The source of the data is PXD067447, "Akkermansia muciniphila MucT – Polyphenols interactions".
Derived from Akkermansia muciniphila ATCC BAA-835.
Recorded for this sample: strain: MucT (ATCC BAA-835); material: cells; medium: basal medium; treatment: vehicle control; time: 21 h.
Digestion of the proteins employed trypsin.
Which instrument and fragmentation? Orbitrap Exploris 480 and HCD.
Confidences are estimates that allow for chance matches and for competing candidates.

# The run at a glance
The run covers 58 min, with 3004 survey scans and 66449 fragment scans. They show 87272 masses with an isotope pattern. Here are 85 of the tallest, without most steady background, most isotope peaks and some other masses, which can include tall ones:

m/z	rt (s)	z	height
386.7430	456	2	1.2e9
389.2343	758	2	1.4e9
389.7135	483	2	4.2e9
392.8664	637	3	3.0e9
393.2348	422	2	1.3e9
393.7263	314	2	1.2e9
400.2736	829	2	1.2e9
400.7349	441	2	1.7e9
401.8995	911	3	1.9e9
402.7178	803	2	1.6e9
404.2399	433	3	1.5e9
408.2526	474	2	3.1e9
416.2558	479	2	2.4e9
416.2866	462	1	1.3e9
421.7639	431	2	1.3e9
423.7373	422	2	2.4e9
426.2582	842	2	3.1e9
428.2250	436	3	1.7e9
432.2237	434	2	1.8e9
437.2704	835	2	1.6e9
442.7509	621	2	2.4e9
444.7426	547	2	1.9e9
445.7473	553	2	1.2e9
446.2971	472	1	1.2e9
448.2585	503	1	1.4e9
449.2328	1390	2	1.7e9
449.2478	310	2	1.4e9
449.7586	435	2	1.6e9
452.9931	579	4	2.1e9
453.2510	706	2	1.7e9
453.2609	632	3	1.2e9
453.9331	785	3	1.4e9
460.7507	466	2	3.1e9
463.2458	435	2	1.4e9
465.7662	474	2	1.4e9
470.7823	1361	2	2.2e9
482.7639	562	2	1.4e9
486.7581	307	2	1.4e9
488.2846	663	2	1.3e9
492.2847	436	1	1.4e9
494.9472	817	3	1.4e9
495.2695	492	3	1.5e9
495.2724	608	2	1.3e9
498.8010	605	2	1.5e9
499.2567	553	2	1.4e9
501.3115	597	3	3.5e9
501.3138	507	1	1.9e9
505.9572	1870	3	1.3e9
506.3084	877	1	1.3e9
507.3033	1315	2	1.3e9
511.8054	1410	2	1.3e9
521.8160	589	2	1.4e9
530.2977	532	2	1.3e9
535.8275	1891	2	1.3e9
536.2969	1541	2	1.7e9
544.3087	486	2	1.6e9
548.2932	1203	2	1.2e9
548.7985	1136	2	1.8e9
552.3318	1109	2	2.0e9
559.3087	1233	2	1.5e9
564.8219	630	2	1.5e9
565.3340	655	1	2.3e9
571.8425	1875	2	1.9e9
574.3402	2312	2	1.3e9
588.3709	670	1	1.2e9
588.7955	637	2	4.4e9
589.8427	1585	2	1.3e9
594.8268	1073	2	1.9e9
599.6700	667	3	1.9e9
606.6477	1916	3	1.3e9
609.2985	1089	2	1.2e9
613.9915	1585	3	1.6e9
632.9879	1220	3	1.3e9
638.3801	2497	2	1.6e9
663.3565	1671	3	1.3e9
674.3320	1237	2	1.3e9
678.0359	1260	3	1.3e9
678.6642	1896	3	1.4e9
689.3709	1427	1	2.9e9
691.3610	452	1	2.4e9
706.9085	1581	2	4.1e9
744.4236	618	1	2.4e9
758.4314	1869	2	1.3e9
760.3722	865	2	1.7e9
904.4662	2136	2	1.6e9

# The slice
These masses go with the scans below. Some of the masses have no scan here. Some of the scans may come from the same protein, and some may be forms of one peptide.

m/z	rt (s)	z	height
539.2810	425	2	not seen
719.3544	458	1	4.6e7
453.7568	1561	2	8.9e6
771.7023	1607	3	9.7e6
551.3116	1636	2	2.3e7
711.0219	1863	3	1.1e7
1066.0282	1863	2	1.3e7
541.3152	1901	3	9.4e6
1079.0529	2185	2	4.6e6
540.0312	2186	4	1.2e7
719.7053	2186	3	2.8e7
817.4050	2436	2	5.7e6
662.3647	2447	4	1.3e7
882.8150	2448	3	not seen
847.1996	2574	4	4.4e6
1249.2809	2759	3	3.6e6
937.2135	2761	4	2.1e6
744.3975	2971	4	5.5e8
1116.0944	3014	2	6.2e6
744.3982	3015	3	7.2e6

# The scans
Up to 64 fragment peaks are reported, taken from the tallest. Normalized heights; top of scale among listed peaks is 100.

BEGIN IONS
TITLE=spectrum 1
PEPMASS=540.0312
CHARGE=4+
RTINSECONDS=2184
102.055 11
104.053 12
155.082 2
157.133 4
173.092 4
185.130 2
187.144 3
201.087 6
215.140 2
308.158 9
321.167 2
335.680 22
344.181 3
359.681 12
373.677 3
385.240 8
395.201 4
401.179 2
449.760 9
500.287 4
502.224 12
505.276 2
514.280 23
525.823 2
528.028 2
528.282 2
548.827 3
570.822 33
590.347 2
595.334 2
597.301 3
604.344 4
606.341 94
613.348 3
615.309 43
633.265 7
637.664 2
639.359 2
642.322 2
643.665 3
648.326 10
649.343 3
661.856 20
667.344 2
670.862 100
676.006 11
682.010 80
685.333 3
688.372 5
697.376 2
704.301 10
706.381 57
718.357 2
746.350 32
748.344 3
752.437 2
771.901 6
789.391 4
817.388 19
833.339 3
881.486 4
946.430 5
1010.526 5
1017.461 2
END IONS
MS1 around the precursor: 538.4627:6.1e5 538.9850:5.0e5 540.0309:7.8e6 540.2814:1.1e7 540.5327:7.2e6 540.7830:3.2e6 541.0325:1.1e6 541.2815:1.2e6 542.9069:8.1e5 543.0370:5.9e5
Shortlist:
  ITREDMAEAIEELRRPLD, 99%
From: 3-dehydroquinate synthase (aroB, B2URF8)
Fragment annotation:
  102.055 immonium E
  104.053 immonium M
  157.133 int. AI-CO
  173.092 int. AE-CO
  185.130 int. AI
  187.144 a2
  201.087 int. AE
  215.140 b2
  308.158 b5²⁺
  344.181 y3
  373.677 b6²⁺
  385.240 y6²⁺
  401.179 int. RED
  449.760 y7²⁺
  500.287 b4
  502.224 int. TRED
  505.276 y8-H2O²⁺
  514.280 y8²⁺
  570.822 y9²⁺
  597.301 b5-H2O
  606.341 y10²⁺
  615.309 b5
  637.664 b16³⁺
  639.359 y5-NH3
  648.326 y16³⁺
  661.856 y11-H2O²⁺
  670.862 y11²⁺
  682.010 y17³⁺
  697.376 y12-H2O²⁺
  706.381 y12²⁺
  718.357 a6
  746.350 b6
  752.437 y6-NH3
  771.901 y13²⁺
  789.391 a7
  817.388 b7
  881.486 y7-NH3
  946.430 b8
  1010.526 y8-NH3
  1017.461 b9

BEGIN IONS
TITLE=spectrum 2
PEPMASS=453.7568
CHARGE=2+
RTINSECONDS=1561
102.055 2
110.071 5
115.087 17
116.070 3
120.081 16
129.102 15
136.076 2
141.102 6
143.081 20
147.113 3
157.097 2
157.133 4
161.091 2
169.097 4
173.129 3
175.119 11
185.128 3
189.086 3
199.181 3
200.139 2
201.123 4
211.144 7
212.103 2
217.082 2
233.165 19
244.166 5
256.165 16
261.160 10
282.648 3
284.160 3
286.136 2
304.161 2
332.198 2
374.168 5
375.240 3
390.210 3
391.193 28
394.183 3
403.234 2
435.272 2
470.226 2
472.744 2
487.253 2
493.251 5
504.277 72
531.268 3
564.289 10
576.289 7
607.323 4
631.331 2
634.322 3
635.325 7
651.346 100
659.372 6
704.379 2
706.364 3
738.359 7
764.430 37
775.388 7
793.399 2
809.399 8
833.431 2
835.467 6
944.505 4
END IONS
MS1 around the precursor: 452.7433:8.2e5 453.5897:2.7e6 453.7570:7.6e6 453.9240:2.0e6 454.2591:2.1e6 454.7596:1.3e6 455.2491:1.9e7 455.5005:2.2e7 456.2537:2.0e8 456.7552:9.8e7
Shortlist:
  AALFLSER, 99%
From: 3-dehydroquinate synthase (aroB, B2URF8)
Fragment annotation:
  102.055 immonium E
  115.087 a2
  120.081 immonium F
  143.081 b2
  157.133 int. AL-CO
  173.129 int. LS-CO
  175.119 y1
  185.128 int. AL
  189.086 int. SE-CO
  201.123 int. LS
  217.082 int. SE
  233.165 int. LF-CO
  256.165 b3
  261.160 int. LF
  304.161 y2
  332.198 int. ALF
  374.168 y3-NH3
  375.240 a4
  391.193 y3
  403.234 b4
  487.253 y4-NH3
  504.277 y4
  634.322 y5-NH3
  651.346 y5
  764.430 y6
  835.467 y7

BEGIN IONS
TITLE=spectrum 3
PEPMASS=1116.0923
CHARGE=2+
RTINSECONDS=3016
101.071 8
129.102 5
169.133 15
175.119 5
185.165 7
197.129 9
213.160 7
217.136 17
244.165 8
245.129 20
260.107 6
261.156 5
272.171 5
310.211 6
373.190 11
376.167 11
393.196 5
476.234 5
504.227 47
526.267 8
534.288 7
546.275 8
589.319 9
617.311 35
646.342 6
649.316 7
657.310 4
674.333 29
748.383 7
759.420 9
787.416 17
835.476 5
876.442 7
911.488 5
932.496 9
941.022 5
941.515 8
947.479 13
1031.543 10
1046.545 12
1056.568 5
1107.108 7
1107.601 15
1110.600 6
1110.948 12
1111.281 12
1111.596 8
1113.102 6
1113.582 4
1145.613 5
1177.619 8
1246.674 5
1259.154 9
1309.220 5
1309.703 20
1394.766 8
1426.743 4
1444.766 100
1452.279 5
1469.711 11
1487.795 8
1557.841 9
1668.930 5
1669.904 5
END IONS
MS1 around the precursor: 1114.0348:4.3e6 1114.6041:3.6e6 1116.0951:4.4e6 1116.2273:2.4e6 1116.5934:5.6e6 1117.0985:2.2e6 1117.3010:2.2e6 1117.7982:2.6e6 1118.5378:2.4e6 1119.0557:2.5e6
Shortlist:
  GIPFMQIPTTVVAQVDSSVGGK, 99%
From: 3-dehydroquinate synthase (aroB, B2URF8)
Fragment annotation:
  101.071 immonium Q
  129.102 y1-H2O
  261.156 y3
  373.190 int. MQI
  376.167 int. PFM
  504.227 int. PFMQ
  534.288 y6
  546.275 b5
  617.311 int. PFMQI
  646.342 a6
  649.316 y7
  657.310 b6-NH3
  674.333 b6
  748.383 y8
  759.420 a7
  787.416 b7
  876.442 y9
  947.479 y10
  1046.545 y11
  1145.613 y12
  1246.674 y13
  1426.743 y15-H2O
  1444.766 y15
  1557.841 y16

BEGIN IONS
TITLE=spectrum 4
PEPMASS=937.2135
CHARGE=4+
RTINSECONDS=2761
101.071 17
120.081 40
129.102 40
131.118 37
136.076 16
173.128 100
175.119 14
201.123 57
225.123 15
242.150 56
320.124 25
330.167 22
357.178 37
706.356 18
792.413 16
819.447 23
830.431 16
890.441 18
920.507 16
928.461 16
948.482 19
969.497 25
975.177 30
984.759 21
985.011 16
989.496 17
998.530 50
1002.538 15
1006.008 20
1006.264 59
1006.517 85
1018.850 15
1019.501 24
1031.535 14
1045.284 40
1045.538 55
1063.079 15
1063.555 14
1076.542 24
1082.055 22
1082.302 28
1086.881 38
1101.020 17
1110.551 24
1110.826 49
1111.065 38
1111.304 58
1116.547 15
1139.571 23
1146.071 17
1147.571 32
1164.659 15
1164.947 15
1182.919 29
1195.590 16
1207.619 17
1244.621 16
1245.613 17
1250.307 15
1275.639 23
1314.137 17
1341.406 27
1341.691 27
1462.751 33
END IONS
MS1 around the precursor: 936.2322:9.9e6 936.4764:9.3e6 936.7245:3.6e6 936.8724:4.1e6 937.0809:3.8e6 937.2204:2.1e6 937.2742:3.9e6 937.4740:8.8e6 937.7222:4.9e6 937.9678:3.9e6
Shortlist:
  SLESAGFMPSLHVVNAGEASKNMLQAQELCSELVR, 90%
From: 3-dehydroquinate synthase (aroB, B2URF8)
Fragment annotation:
  101.071 immonium Q
  120.081 immonium F
  173.128 a2
  175.119 y1
  201.123 b2
  330.167 b3
  706.356 y6
  819.447 y7
  830.431 y23³⁺
  948.482 y8
  975.177 y27³⁺
  1018.850 y28³⁺
  1076.542 y9
  1086.881 y30³⁺
  1110.551 y31³⁺
  1139.571 y32³⁺
  1146.071 y21²⁺
  1147.571 y10
  1195.590 y22²⁺
  1275.639 y11

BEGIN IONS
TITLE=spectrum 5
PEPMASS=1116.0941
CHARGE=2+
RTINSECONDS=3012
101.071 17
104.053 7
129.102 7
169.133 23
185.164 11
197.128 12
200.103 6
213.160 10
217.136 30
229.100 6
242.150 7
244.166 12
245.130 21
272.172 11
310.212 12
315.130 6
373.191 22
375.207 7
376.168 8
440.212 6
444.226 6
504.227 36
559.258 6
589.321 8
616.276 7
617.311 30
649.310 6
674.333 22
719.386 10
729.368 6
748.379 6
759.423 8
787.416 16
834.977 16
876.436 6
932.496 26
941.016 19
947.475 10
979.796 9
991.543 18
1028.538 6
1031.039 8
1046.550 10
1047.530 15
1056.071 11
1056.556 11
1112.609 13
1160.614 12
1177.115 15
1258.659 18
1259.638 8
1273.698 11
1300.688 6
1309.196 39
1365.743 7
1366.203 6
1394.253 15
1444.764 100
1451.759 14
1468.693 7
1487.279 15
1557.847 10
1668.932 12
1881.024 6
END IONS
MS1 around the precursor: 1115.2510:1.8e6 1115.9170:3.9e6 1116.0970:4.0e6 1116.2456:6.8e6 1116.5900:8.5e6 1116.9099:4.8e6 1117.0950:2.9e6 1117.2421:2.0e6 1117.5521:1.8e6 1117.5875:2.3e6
Same precursor as scan 3 and at about the same time. Shared peaks include scan 3's b7, y7, y8, y9, y10, y11, y15 and y16.
Shortlist:
  GIPFMQIPTTVVAQVDSSVGGK, 90%
From: 3-dehydroquinate synthase (aroB, B2URF8)
Fragment annotation:
  101.071 immonium Q
  104.053 immonium M
  129.102 y1-H2O
  376.168 int. PFM
  504.227 int. PFMQ
  617.311 int. PFMQI
  649.310 y7
  674.333 b6
  748.379 y8
  759.423 a7
  787.416 b7
  876.436 y9
  947.475 y10
  1028.538 y11-H2O
  1031.039 y20²⁺
  1046.550 y11
  1444.764 y15
  1557.847 y16
Likely co-fragmented peptide: MLQADGITYEIETPDGPLKLLDNVSFNVPR/3 at m/z 1115.91, with b2 245.130, y2 272.172, b3 373.191, b4 444.226, b6 616.276, y6 719.386, y8 932.496, y15 1668.932, y17 1881.024

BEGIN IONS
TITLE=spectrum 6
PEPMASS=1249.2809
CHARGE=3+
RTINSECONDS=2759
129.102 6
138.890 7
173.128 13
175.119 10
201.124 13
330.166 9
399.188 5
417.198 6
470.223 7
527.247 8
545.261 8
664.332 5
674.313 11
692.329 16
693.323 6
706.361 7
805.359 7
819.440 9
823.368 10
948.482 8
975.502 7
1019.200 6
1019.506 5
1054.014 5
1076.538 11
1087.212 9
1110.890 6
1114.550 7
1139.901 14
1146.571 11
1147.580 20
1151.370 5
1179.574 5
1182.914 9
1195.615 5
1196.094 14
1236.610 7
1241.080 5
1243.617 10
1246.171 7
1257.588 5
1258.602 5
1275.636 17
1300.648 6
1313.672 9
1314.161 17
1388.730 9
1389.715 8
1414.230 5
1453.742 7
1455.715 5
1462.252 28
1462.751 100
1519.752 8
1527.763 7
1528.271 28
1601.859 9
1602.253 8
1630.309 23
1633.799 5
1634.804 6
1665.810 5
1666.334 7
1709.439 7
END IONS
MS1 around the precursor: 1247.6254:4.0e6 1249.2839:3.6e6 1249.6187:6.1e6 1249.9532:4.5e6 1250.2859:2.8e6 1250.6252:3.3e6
Same neutral mass as scan 4, at another charge and at about the same time. Shared peaks include that scan's y1, y6, y7, y8, y9, y10, y11 and y22²⁺.
Shortlist:
  SLESAGFMPSLHVVNAGEASKNMLQAQELCSELVR, 99%
From: 3-dehydroquinate synthase (aroB, B2URF8)
Fragment annotation:
  173.128 a2
  175.119 y1
  201.124 b2
  330.166 b3
  399.188 b4-H2O
  417.198 b4
  470.223 b5-H2O
  527.247 b6-H2O
  545.261 b6
  664.332 a7
  674.313 b7-H2O
  692.329 b7
  706.361 y6
  805.359 b8-H2O
  819.440 y7
  823.368 b8
  948.482 y8
  1076.538 y9
  1147.580 y10
  1179.574 b23²⁺
  1195.615 y22²⁺
  1236.610 y23-NH3²⁺
  1243.617 p-NH3³⁺
  1257.588 b12
  1258.602 y11-NH3
  1275.636 y11
  1313.672 y24²⁺
  1388.730 y12
  1453.742 y27-NH3²⁺
  1455.715 b14
  1462.252 y27²⁺
  1519.752 y13
  1527.763 y28²⁺
  1633.799 y14
  1634.804 y14 isotope

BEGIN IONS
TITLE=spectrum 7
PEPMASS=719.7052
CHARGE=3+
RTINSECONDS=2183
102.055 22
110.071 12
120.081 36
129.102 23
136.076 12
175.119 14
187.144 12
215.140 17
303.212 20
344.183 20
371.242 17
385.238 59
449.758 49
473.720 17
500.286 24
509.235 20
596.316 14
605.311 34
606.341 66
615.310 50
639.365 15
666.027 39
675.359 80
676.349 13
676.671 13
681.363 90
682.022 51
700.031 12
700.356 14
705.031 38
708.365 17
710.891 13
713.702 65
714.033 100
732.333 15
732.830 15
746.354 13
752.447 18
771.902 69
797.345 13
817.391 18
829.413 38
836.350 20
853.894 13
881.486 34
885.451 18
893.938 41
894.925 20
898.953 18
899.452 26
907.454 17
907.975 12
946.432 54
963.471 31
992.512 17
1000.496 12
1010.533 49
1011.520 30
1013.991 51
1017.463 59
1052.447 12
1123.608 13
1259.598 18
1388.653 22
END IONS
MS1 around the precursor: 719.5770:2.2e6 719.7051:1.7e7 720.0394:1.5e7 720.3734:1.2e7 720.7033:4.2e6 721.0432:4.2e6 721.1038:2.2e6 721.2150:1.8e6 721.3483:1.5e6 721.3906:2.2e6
The same neutral mass as scan 1, at another charge and at about the same time. Recurring here: scan 1's b7, b8, b9, y3, y6²⁺, y7²⁺, y10²⁺ and y13²⁺.
Shortlist:
  ITREDMAEAIEELRRPLD, 99%
From: 3-dehydroquinate synthase (aroB, B2URF8)
Fragment annotation:
  102.055 immonium E
  187.144 a2
  215.140 b2
  344.183 y3
  371.242 b3
  385.238 y6²⁺
  449.758 y7²⁺
  473.720 b8²⁺
  500.286 b4
  509.235 b9²⁺
  606.341 y10²⁺
  615.310 b5
  639.365 y5-NH3
  713.702 p-H2O³⁺
  714.033 p-NH3³⁺
  746.354 b6
  752.447 y6-NH3
  771.902 y13²⁺
  817.391 b7
  829.413 b14²⁺
  881.486 y7-NH3
  893.938 y15²⁺
  898.953 b15-NH3²⁺
  899.452 b15-NH3²⁺ isotope
  907.454 b15²⁺
  946.432 b8
  963.471 y16-NH3²⁺
  1010.533 y8-NH3
  1013.991 y17-NH3²⁺
  1017.463 b9
  1123.608 y9-NH3
  1259.598 b11
  1388.653 b12

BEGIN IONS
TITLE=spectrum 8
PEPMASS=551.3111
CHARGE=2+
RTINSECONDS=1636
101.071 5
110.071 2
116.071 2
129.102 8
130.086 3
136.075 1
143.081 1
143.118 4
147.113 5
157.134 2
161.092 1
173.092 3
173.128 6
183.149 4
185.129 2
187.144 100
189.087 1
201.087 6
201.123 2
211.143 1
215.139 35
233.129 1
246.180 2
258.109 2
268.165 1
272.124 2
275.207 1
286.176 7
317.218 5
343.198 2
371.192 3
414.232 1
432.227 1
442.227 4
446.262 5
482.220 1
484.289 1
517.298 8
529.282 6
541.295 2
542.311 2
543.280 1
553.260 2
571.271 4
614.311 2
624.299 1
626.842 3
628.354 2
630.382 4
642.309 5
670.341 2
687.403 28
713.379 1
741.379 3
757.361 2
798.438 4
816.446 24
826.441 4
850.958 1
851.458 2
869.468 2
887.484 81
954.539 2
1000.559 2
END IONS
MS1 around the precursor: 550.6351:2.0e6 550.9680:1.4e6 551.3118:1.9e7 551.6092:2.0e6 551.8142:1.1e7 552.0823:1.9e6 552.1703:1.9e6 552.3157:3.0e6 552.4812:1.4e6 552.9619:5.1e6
Shortlist:
  TLAEGLAEAVK, 99%
From: 3-dehydroquinate synthase (aroB, B2URF8)
Fragment annotation:
  129.102 y1-H2O
  130.086 y1-NH3
  147.113 y1
  157.134 int. LA-CO
  173.092 int. AE-CO
  185.129 int. LA
  187.144 a2
  201.087 int. AE
  215.139 b2
  246.180 y2
  258.109 int. AEG
  268.165 b3-H2O
  272.124 int. AEA
  286.176 b3
  317.218 y3
  371.192 int. LAEG
  446.262 y4
  517.298 y5
  542.311 p-H2O²⁺
  630.382 y6
  687.403 y7
  798.438 y8-H2O
  816.446 y8
  869.468 y9-H2O
  887.484 y9
  1000.559 y10

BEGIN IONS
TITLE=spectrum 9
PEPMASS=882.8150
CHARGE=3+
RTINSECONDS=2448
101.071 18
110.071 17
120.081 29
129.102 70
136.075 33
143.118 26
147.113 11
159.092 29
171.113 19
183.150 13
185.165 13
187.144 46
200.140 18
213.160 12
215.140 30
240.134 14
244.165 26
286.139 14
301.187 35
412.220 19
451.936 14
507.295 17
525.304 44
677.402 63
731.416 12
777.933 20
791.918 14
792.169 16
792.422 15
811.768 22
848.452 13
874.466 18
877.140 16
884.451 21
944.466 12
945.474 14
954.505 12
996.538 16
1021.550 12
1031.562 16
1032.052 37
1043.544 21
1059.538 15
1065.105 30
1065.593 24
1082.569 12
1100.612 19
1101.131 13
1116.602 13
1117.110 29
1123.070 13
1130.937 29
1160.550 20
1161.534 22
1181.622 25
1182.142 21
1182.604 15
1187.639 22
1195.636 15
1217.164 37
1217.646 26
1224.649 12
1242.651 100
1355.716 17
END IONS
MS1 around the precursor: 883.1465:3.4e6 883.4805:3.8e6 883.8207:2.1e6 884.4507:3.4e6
Shortlist:
  TLAEGLAEAVKHAAIKDASMLHELK, 60%
  something else, 40%
From: 3-dehydroquinate synthase (aroB, B2URF8), if the peptide is right
Fragment annotation:
  110.071 immonium H
  129.102 y1-H2O
  147.113 y1
  187.144 a2
  215.140 b2
  877.140 p-NH3³⁺
  1031.562 y19²⁺
  1065.593 b11-H2O

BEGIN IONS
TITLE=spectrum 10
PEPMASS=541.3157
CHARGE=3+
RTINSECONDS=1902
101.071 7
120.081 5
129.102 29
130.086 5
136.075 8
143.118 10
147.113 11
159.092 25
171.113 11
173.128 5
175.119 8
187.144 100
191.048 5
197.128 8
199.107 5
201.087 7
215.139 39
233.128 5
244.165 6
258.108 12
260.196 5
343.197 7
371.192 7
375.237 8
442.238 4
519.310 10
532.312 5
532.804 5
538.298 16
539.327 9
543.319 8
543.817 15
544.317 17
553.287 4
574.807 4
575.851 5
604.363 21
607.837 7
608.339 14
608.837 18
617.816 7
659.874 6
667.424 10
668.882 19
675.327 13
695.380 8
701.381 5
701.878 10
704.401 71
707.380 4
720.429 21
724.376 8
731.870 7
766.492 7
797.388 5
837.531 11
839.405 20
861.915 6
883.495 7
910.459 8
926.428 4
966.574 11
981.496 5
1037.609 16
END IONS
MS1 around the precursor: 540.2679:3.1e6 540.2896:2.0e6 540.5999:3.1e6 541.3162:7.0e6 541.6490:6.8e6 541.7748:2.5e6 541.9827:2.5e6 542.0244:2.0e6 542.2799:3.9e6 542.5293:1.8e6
Compared with scan 8, this peptide measures about 520.32 Da heavier. The peaks in common include that scan's b2 and y1. Moved by the same mass: scan 8's y2 to 766.492 (y7 here), y3 to 837.531 (y8 here), y4 to 966.574 (y9 here), y5 to 1037.609 (y10 here).
Shortlist:
  TLAEGLAEAVKHAAIK, 99%
From: 3-dehydroquinate synthase (aroB, B2URF8)
Fragment annotation:
  129.102 y1-H2O
  130.086 y1-NH3
  143.118 int. GL-CO
  147.113 y1
  171.113 int. GL
  187.144 a2
  197.128 b2-H2O
  201.087 int. AE
  215.139 b2
  258.108 int. AEG
  260.196 y2
  371.192 int. LAEG
  375.237 y7-NH3²⁺
  519.310 y10²⁺
  539.327 y5
  575.851 y11²⁺
  604.363 y12²⁺
  659.874 y13-H2O²⁺
  667.424 y6
  668.882 y13²⁺
  704.401 y14²⁺
  766.492 y7
  837.531 y8
  966.574 y9
  1037.609 y10

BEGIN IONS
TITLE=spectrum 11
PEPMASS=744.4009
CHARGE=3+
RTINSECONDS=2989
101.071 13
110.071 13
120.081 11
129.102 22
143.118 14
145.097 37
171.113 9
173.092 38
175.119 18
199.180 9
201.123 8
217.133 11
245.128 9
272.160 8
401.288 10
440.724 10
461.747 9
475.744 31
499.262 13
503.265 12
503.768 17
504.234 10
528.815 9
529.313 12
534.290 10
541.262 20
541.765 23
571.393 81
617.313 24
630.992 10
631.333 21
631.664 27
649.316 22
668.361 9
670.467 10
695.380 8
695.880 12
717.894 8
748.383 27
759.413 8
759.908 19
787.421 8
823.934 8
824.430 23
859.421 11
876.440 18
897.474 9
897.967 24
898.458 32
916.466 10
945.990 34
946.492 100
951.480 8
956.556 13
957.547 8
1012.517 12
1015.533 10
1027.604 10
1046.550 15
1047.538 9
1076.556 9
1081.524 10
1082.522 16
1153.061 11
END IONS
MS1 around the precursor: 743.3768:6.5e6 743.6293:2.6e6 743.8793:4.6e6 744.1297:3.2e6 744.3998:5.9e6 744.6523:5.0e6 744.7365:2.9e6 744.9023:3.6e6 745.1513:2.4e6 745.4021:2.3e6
Same neutral mass as scan 5, at another charge and at about the same time. Recurring here: that scan's b7, y7, y8, y9 and y11.
Shortlist:
  GIPFMQIPTTVVAQVDSSVGGK, 90%
From: 3-dehydroquinate synthase (aroB, B2URF8)
Fragment annotation:
  101.071 immonium Q
  120.081 immonium F
  129.102 y1-H2O
  143.118 a2
  171.113 b2
  534.290 y6
  649.316 y7
  748.383 y8
  787.421 b7
  859.421 y9-NH3
  876.440 y9
  1046.550 y11
Likely co-fragmented peptide: TAVTDIEMFRKLLDEGQAGDNVGLLLR/4 at m/z 744.39, with b2 173.092, y1 175.119, b3 272.160, y3 401.288, y5 571.393, y9 956.556

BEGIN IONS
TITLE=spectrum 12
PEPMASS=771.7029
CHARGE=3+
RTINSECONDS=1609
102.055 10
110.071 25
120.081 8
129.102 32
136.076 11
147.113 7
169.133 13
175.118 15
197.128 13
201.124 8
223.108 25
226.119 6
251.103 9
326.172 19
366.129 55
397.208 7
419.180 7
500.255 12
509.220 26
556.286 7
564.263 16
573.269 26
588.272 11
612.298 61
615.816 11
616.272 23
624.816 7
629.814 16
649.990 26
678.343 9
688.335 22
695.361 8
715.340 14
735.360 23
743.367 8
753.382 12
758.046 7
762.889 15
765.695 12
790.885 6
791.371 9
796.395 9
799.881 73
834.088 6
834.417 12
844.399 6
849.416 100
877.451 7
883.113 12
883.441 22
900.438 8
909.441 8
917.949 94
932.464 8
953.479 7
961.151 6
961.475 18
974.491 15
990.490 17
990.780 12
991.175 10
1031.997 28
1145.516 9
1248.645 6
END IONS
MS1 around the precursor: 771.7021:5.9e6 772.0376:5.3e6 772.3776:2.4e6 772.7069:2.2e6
Shortlist:
  SYDIHVENGALDRTGEFAYR, 99%
From: 3-dehydroquinate synthase (aroB, B2URF8)
Fragment annotation:
  102.055 immonium E
  110.071 immonium H
  120.081 immonium F
  136.076 immonium Y
  175.118 y1
  223.108 a2
  251.103 b2
  366.129 b3
  500.255 y8²⁺
  556.286 y4
  616.272 b5
  649.990 y17³⁺
  678.343 y12²⁺
  688.335 y18³⁺
  715.340 b6
  735.360 y13²⁺
  765.695 p-H2O³⁺
  790.885 y14-H2O²⁺
  791.371 y14-NH3²⁺
  799.881 y14²⁺
  849.416 y15²⁺
  909.441 y16-NH3²⁺
  917.949 y16²⁺
  974.491 y17²⁺
  1031.997 y18²⁺

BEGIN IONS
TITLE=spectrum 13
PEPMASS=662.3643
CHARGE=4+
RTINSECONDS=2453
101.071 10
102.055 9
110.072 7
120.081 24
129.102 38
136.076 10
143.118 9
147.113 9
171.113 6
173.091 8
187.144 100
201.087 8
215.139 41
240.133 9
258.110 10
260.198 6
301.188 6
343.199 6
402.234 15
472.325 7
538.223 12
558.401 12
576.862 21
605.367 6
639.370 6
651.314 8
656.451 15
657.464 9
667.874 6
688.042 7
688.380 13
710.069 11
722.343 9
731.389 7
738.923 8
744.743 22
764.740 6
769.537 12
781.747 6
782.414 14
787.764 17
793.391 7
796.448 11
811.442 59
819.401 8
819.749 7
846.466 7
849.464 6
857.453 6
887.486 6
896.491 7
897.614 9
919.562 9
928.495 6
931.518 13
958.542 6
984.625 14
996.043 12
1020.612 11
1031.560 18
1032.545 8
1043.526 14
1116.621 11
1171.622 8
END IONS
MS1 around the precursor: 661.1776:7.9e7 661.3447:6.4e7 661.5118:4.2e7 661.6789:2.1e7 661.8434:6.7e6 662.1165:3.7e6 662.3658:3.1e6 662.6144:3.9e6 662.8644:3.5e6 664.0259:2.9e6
Relative to scan 10, this peptide measures about 1024.50 Da heavier. Recurring here: that scan's b2, y1 and y2. Shifted by that mass, divided by the ion's charge: scan 10's y10²⁺ to 1031.560 (y19²⁺ here), y12²⁺ to 1116.621 (y21²⁺ here).
Shortlist:
  TLAEGLAEAVKHAAIKDASMLHELK, 99%
From: 3-dehydroquinate synthase (aroB, B2URF8)
Fragment annotation:
  102.055 immonium E
  110.072 immonium H
  129.102 y1-H2O
  143.118 int. GL-CO
  147.113 y1
  171.113 int. GL
  173.091 int. AE-CO
  187.144 a2
  201.087 int. AE
  215.139 b2
  258.110 int. AEG
  260.198 y2
  688.042 y19³⁺
  688.380 y19³⁺ isotope
  744.743 y21³⁺
  782.414 y14²⁺
  787.764 y22³⁺
  811.442 y23³⁺
  846.466 y15²⁺
  857.453 y7
  887.486 y16-NH3²⁺
  928.495 y8
  931.518 y17²⁺
  996.043 y18²⁺
  1031.560 y19²⁺
  1043.526 y9
  1116.621 y21²⁺
  1171.622 y10

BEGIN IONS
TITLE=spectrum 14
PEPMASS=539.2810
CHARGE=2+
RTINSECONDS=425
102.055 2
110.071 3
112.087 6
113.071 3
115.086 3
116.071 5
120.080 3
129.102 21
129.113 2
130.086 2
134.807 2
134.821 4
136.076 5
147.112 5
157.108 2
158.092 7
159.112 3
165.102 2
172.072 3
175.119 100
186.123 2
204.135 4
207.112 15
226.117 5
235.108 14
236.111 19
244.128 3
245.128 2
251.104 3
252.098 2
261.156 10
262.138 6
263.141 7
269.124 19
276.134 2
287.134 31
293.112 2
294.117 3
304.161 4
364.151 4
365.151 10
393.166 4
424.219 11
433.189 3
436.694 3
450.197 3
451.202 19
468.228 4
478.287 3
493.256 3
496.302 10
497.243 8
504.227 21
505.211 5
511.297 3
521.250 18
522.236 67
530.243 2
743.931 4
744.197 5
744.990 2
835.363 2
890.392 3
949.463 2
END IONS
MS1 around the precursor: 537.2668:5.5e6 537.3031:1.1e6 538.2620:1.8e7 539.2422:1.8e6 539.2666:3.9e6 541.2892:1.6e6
Shortlist:
  KAGLSSSDANK, 90%
From: 3-dehydroquinate synthase (aroB, B2URF8)
Fragment annotation:
  129.102 y1-H2O
  130.086 y1-NH3
  147.112 y1
  244.128 y2-NH3
  261.156 y2
  949.463 y10

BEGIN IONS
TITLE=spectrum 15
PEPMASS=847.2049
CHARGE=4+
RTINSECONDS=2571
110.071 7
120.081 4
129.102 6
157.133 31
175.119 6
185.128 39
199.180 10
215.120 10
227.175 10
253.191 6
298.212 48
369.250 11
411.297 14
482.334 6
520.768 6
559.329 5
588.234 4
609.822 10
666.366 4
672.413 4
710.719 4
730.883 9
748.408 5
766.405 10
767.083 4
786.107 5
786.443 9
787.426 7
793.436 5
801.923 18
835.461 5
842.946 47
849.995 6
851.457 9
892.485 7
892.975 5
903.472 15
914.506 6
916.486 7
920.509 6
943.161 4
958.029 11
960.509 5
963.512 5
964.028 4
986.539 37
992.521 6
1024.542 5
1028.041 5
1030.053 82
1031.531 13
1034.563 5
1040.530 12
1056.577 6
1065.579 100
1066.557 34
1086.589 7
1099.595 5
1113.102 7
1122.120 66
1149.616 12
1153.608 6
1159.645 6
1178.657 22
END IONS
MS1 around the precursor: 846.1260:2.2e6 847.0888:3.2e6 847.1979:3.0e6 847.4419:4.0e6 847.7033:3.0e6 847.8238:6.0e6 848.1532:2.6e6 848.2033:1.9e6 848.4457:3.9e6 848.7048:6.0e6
Shortlist:
  ALLNFGHTIGHGIEAAVPYGTILHGEAVALGMR, 90%
From: 3-dehydroquinate synthase (aroB, B2URF8)
Fragment annotation:
  110.071 immonium H
  120.081 immonium F
  157.133 a2
  175.119 y1
  185.128 b2
  298.212 b3
  520.768 y10²⁺
  559.329 b5
  609.822 b12²⁺
  666.366 b13²⁺
  730.883 b14²⁺
  766.405 b15²⁺
  801.923 b16²⁺
  842.946 y16²⁺
  851.457 b17²⁺
  892.485 y17²⁺
  903.472 y9
  943.161 y28³⁺
  963.512 y19²⁺
  1028.041 y20²⁺
  1040.530 y10
  1153.608 y11
Likely co-fragmented peptide: AIILASGSELELALKAAEKTGEGIR/3 at m/z 847.48, with b4 411.297, b5 482.334, y9 960.509, y11 1159.645

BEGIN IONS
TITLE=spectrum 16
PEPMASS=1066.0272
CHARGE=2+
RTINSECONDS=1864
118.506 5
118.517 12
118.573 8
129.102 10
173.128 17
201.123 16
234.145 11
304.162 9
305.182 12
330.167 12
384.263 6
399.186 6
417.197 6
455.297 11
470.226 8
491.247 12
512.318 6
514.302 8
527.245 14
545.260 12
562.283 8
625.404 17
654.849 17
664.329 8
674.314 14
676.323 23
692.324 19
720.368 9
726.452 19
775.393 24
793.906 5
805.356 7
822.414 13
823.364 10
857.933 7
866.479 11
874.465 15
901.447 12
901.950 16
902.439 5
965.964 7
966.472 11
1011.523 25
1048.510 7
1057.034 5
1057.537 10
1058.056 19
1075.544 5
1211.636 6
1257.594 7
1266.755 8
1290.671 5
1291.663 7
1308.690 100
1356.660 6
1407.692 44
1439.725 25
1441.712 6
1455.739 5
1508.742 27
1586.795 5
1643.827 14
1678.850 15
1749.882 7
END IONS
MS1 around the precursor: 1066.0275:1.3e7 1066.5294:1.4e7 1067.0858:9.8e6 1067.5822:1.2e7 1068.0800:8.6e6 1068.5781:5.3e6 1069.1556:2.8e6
Against scan 6, this peptide measures about 1614.78 Da lighter. Shared peaks include scan 6's b2, b3, b4, b6, b7, b8, b12 and b14. Moved by the same mass, divided by the ion's charge: scan 6's y27²⁺ to 654.849 (y13²⁺ here), y28²⁺ to 720.368 (y14²⁺ here).
Shortlist:
  SLESAGFMPSLHVVNAGEASK, 99%
From: 3-dehydroquinate synthase (aroB, B2URF8)
Fragment annotation:
  129.102 y1-H2O
  173.128 a2
  201.123 b2
  234.145 y2
  305.182 y3
  330.167 b3
  399.186 b4-H2O
  417.197 b4
  470.226 b5-H2O
  491.247 y5
  527.245 b6-H2O
  545.260 b6
  562.283 y6
  654.849 y13²⁺
  664.329 a7
  674.314 b7-H2O
  676.323 y7
  692.324 b7
  720.368 y14²⁺
  775.393 y8
  793.906 y15²⁺
  805.356 b8-H2O
  822.414 y16²⁺
  823.364 b8
  857.933 y17²⁺
  874.465 y9
  901.447 y18²⁺
  901.950 y18²⁺ isotope
  965.964 y19²⁺
  966.472 y19²⁺ isotope
  1011.523 y10
  1211.636 y12
  1257.594 b12
  1290.671 y13-H2O
  1291.663 y13-NH3
  1308.690 y13
  1356.660 b13
  1439.725 y14
  1455.739 b14
  1586.795 y15
  1643.827 y16

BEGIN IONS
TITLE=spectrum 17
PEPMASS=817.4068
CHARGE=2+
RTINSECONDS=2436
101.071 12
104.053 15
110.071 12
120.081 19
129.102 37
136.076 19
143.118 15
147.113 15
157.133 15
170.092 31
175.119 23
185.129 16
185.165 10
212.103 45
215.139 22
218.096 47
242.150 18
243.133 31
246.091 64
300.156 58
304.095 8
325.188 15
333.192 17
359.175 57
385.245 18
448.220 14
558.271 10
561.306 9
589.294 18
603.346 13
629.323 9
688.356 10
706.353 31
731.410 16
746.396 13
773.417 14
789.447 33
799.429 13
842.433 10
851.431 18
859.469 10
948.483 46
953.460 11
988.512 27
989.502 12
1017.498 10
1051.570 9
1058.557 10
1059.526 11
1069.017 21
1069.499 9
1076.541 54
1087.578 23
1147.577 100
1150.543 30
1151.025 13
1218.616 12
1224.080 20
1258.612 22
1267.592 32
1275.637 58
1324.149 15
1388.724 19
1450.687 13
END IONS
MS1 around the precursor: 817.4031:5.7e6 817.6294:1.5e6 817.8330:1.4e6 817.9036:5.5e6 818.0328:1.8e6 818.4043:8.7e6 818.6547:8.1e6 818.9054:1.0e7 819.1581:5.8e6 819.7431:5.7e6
Against scan 6, this peptide measures about 2112.02 Da lighter. Recurring here: scan 6's y1, y6, y8, y9, y10, y11 and y12.
Shortlist:
  NMLQAQELCSELVR, 99%
From: 3-dehydroquinate synthase (aroB, B2URF8)
Fragment annotation:
  101.071 immonium Q
  104.053 immonium M
  175.119 y1
  215.139 int. EL-CO
  218.096 a2
  242.150 int. LQ
  243.133 int. EL
  246.091 b2
  359.175 b3
  558.271 b5
  603.346 y5
  629.323 y11-H2O²⁺
  706.353 y6
  948.483 y8
  1076.541 y9
  1147.577 y10
  1258.612 y11-NH3
  1275.637 y11
  1388.724 y12
Likely co-fragmented peptide: IACEMVEQGLIDWK/2 at m/z 817.90, with y1 147.113, b2 185.129, y2 333.192, y3 448.220, y4 561.306, y6 731.410, y7 859.469, y8 988.512, y9 1087.578, y10 1218.616

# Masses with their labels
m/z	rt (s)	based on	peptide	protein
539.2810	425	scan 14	KAGLSSSDANK	aroB
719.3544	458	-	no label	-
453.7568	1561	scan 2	AALFLSER	aroB
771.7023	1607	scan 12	SYDIHVENGALDRTGEFAYR	aroB
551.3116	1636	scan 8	TLAEGLAEAVK	aroB
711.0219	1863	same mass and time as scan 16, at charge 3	SLESAGFMPSLHVVNAGEASK	aroB
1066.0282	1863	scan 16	SLESAGFMPSLHVVNAGEASK	aroB
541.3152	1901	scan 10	TLAEGLAEAVKHAAIK	aroB
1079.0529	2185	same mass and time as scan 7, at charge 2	ITREDMAEAIEELRRPLD	aroB
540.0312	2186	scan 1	ITREDMAEAIEELRRPLD	aroB
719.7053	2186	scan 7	ITREDMAEAIEELRRPLD	aroB
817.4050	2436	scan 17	NMLQAQELCSELVR	aroB
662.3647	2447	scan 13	TLAEGLAEAVKHAAIKDASMLHELK	aroB
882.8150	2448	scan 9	TLAEGLAEAVKHAAIKDASMLHELK (uncertain)	aroB, if the peptide is right
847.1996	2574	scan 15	ALLNFGHTIGHGIEAAVPYGTILHGEAVALGMR	aroB
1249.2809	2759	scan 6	SLESAGFMPSLHVVNAGEASKNMLQAQELCSELVR	aroB
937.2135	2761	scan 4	SLESAGFMPSLHVVNAGEASKNMLQAQELCSELVR	aroB
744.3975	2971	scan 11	GIPFMQIPTTVVAQVDSSVGGK	aroB
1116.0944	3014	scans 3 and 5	GIPFMQIPTTVVAQVDSSVGGK	aroB
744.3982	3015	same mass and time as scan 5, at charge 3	GIPFMQIPTTVVAQVDSSVGGK	aroB

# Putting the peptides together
- Scans 1, 2, 3, 4, 5, 6, 7, 8, 10, 11, 12, 13, 14, 15, 16 and 17: 12 peptides of 3-dehydroquinate synthase (aroB, B2URF8). These scans cover residues 12-31, 57-91, 122-143, 178-202, 247-298 and 353-370 of its 370 residues. Scan 9 may belong here too.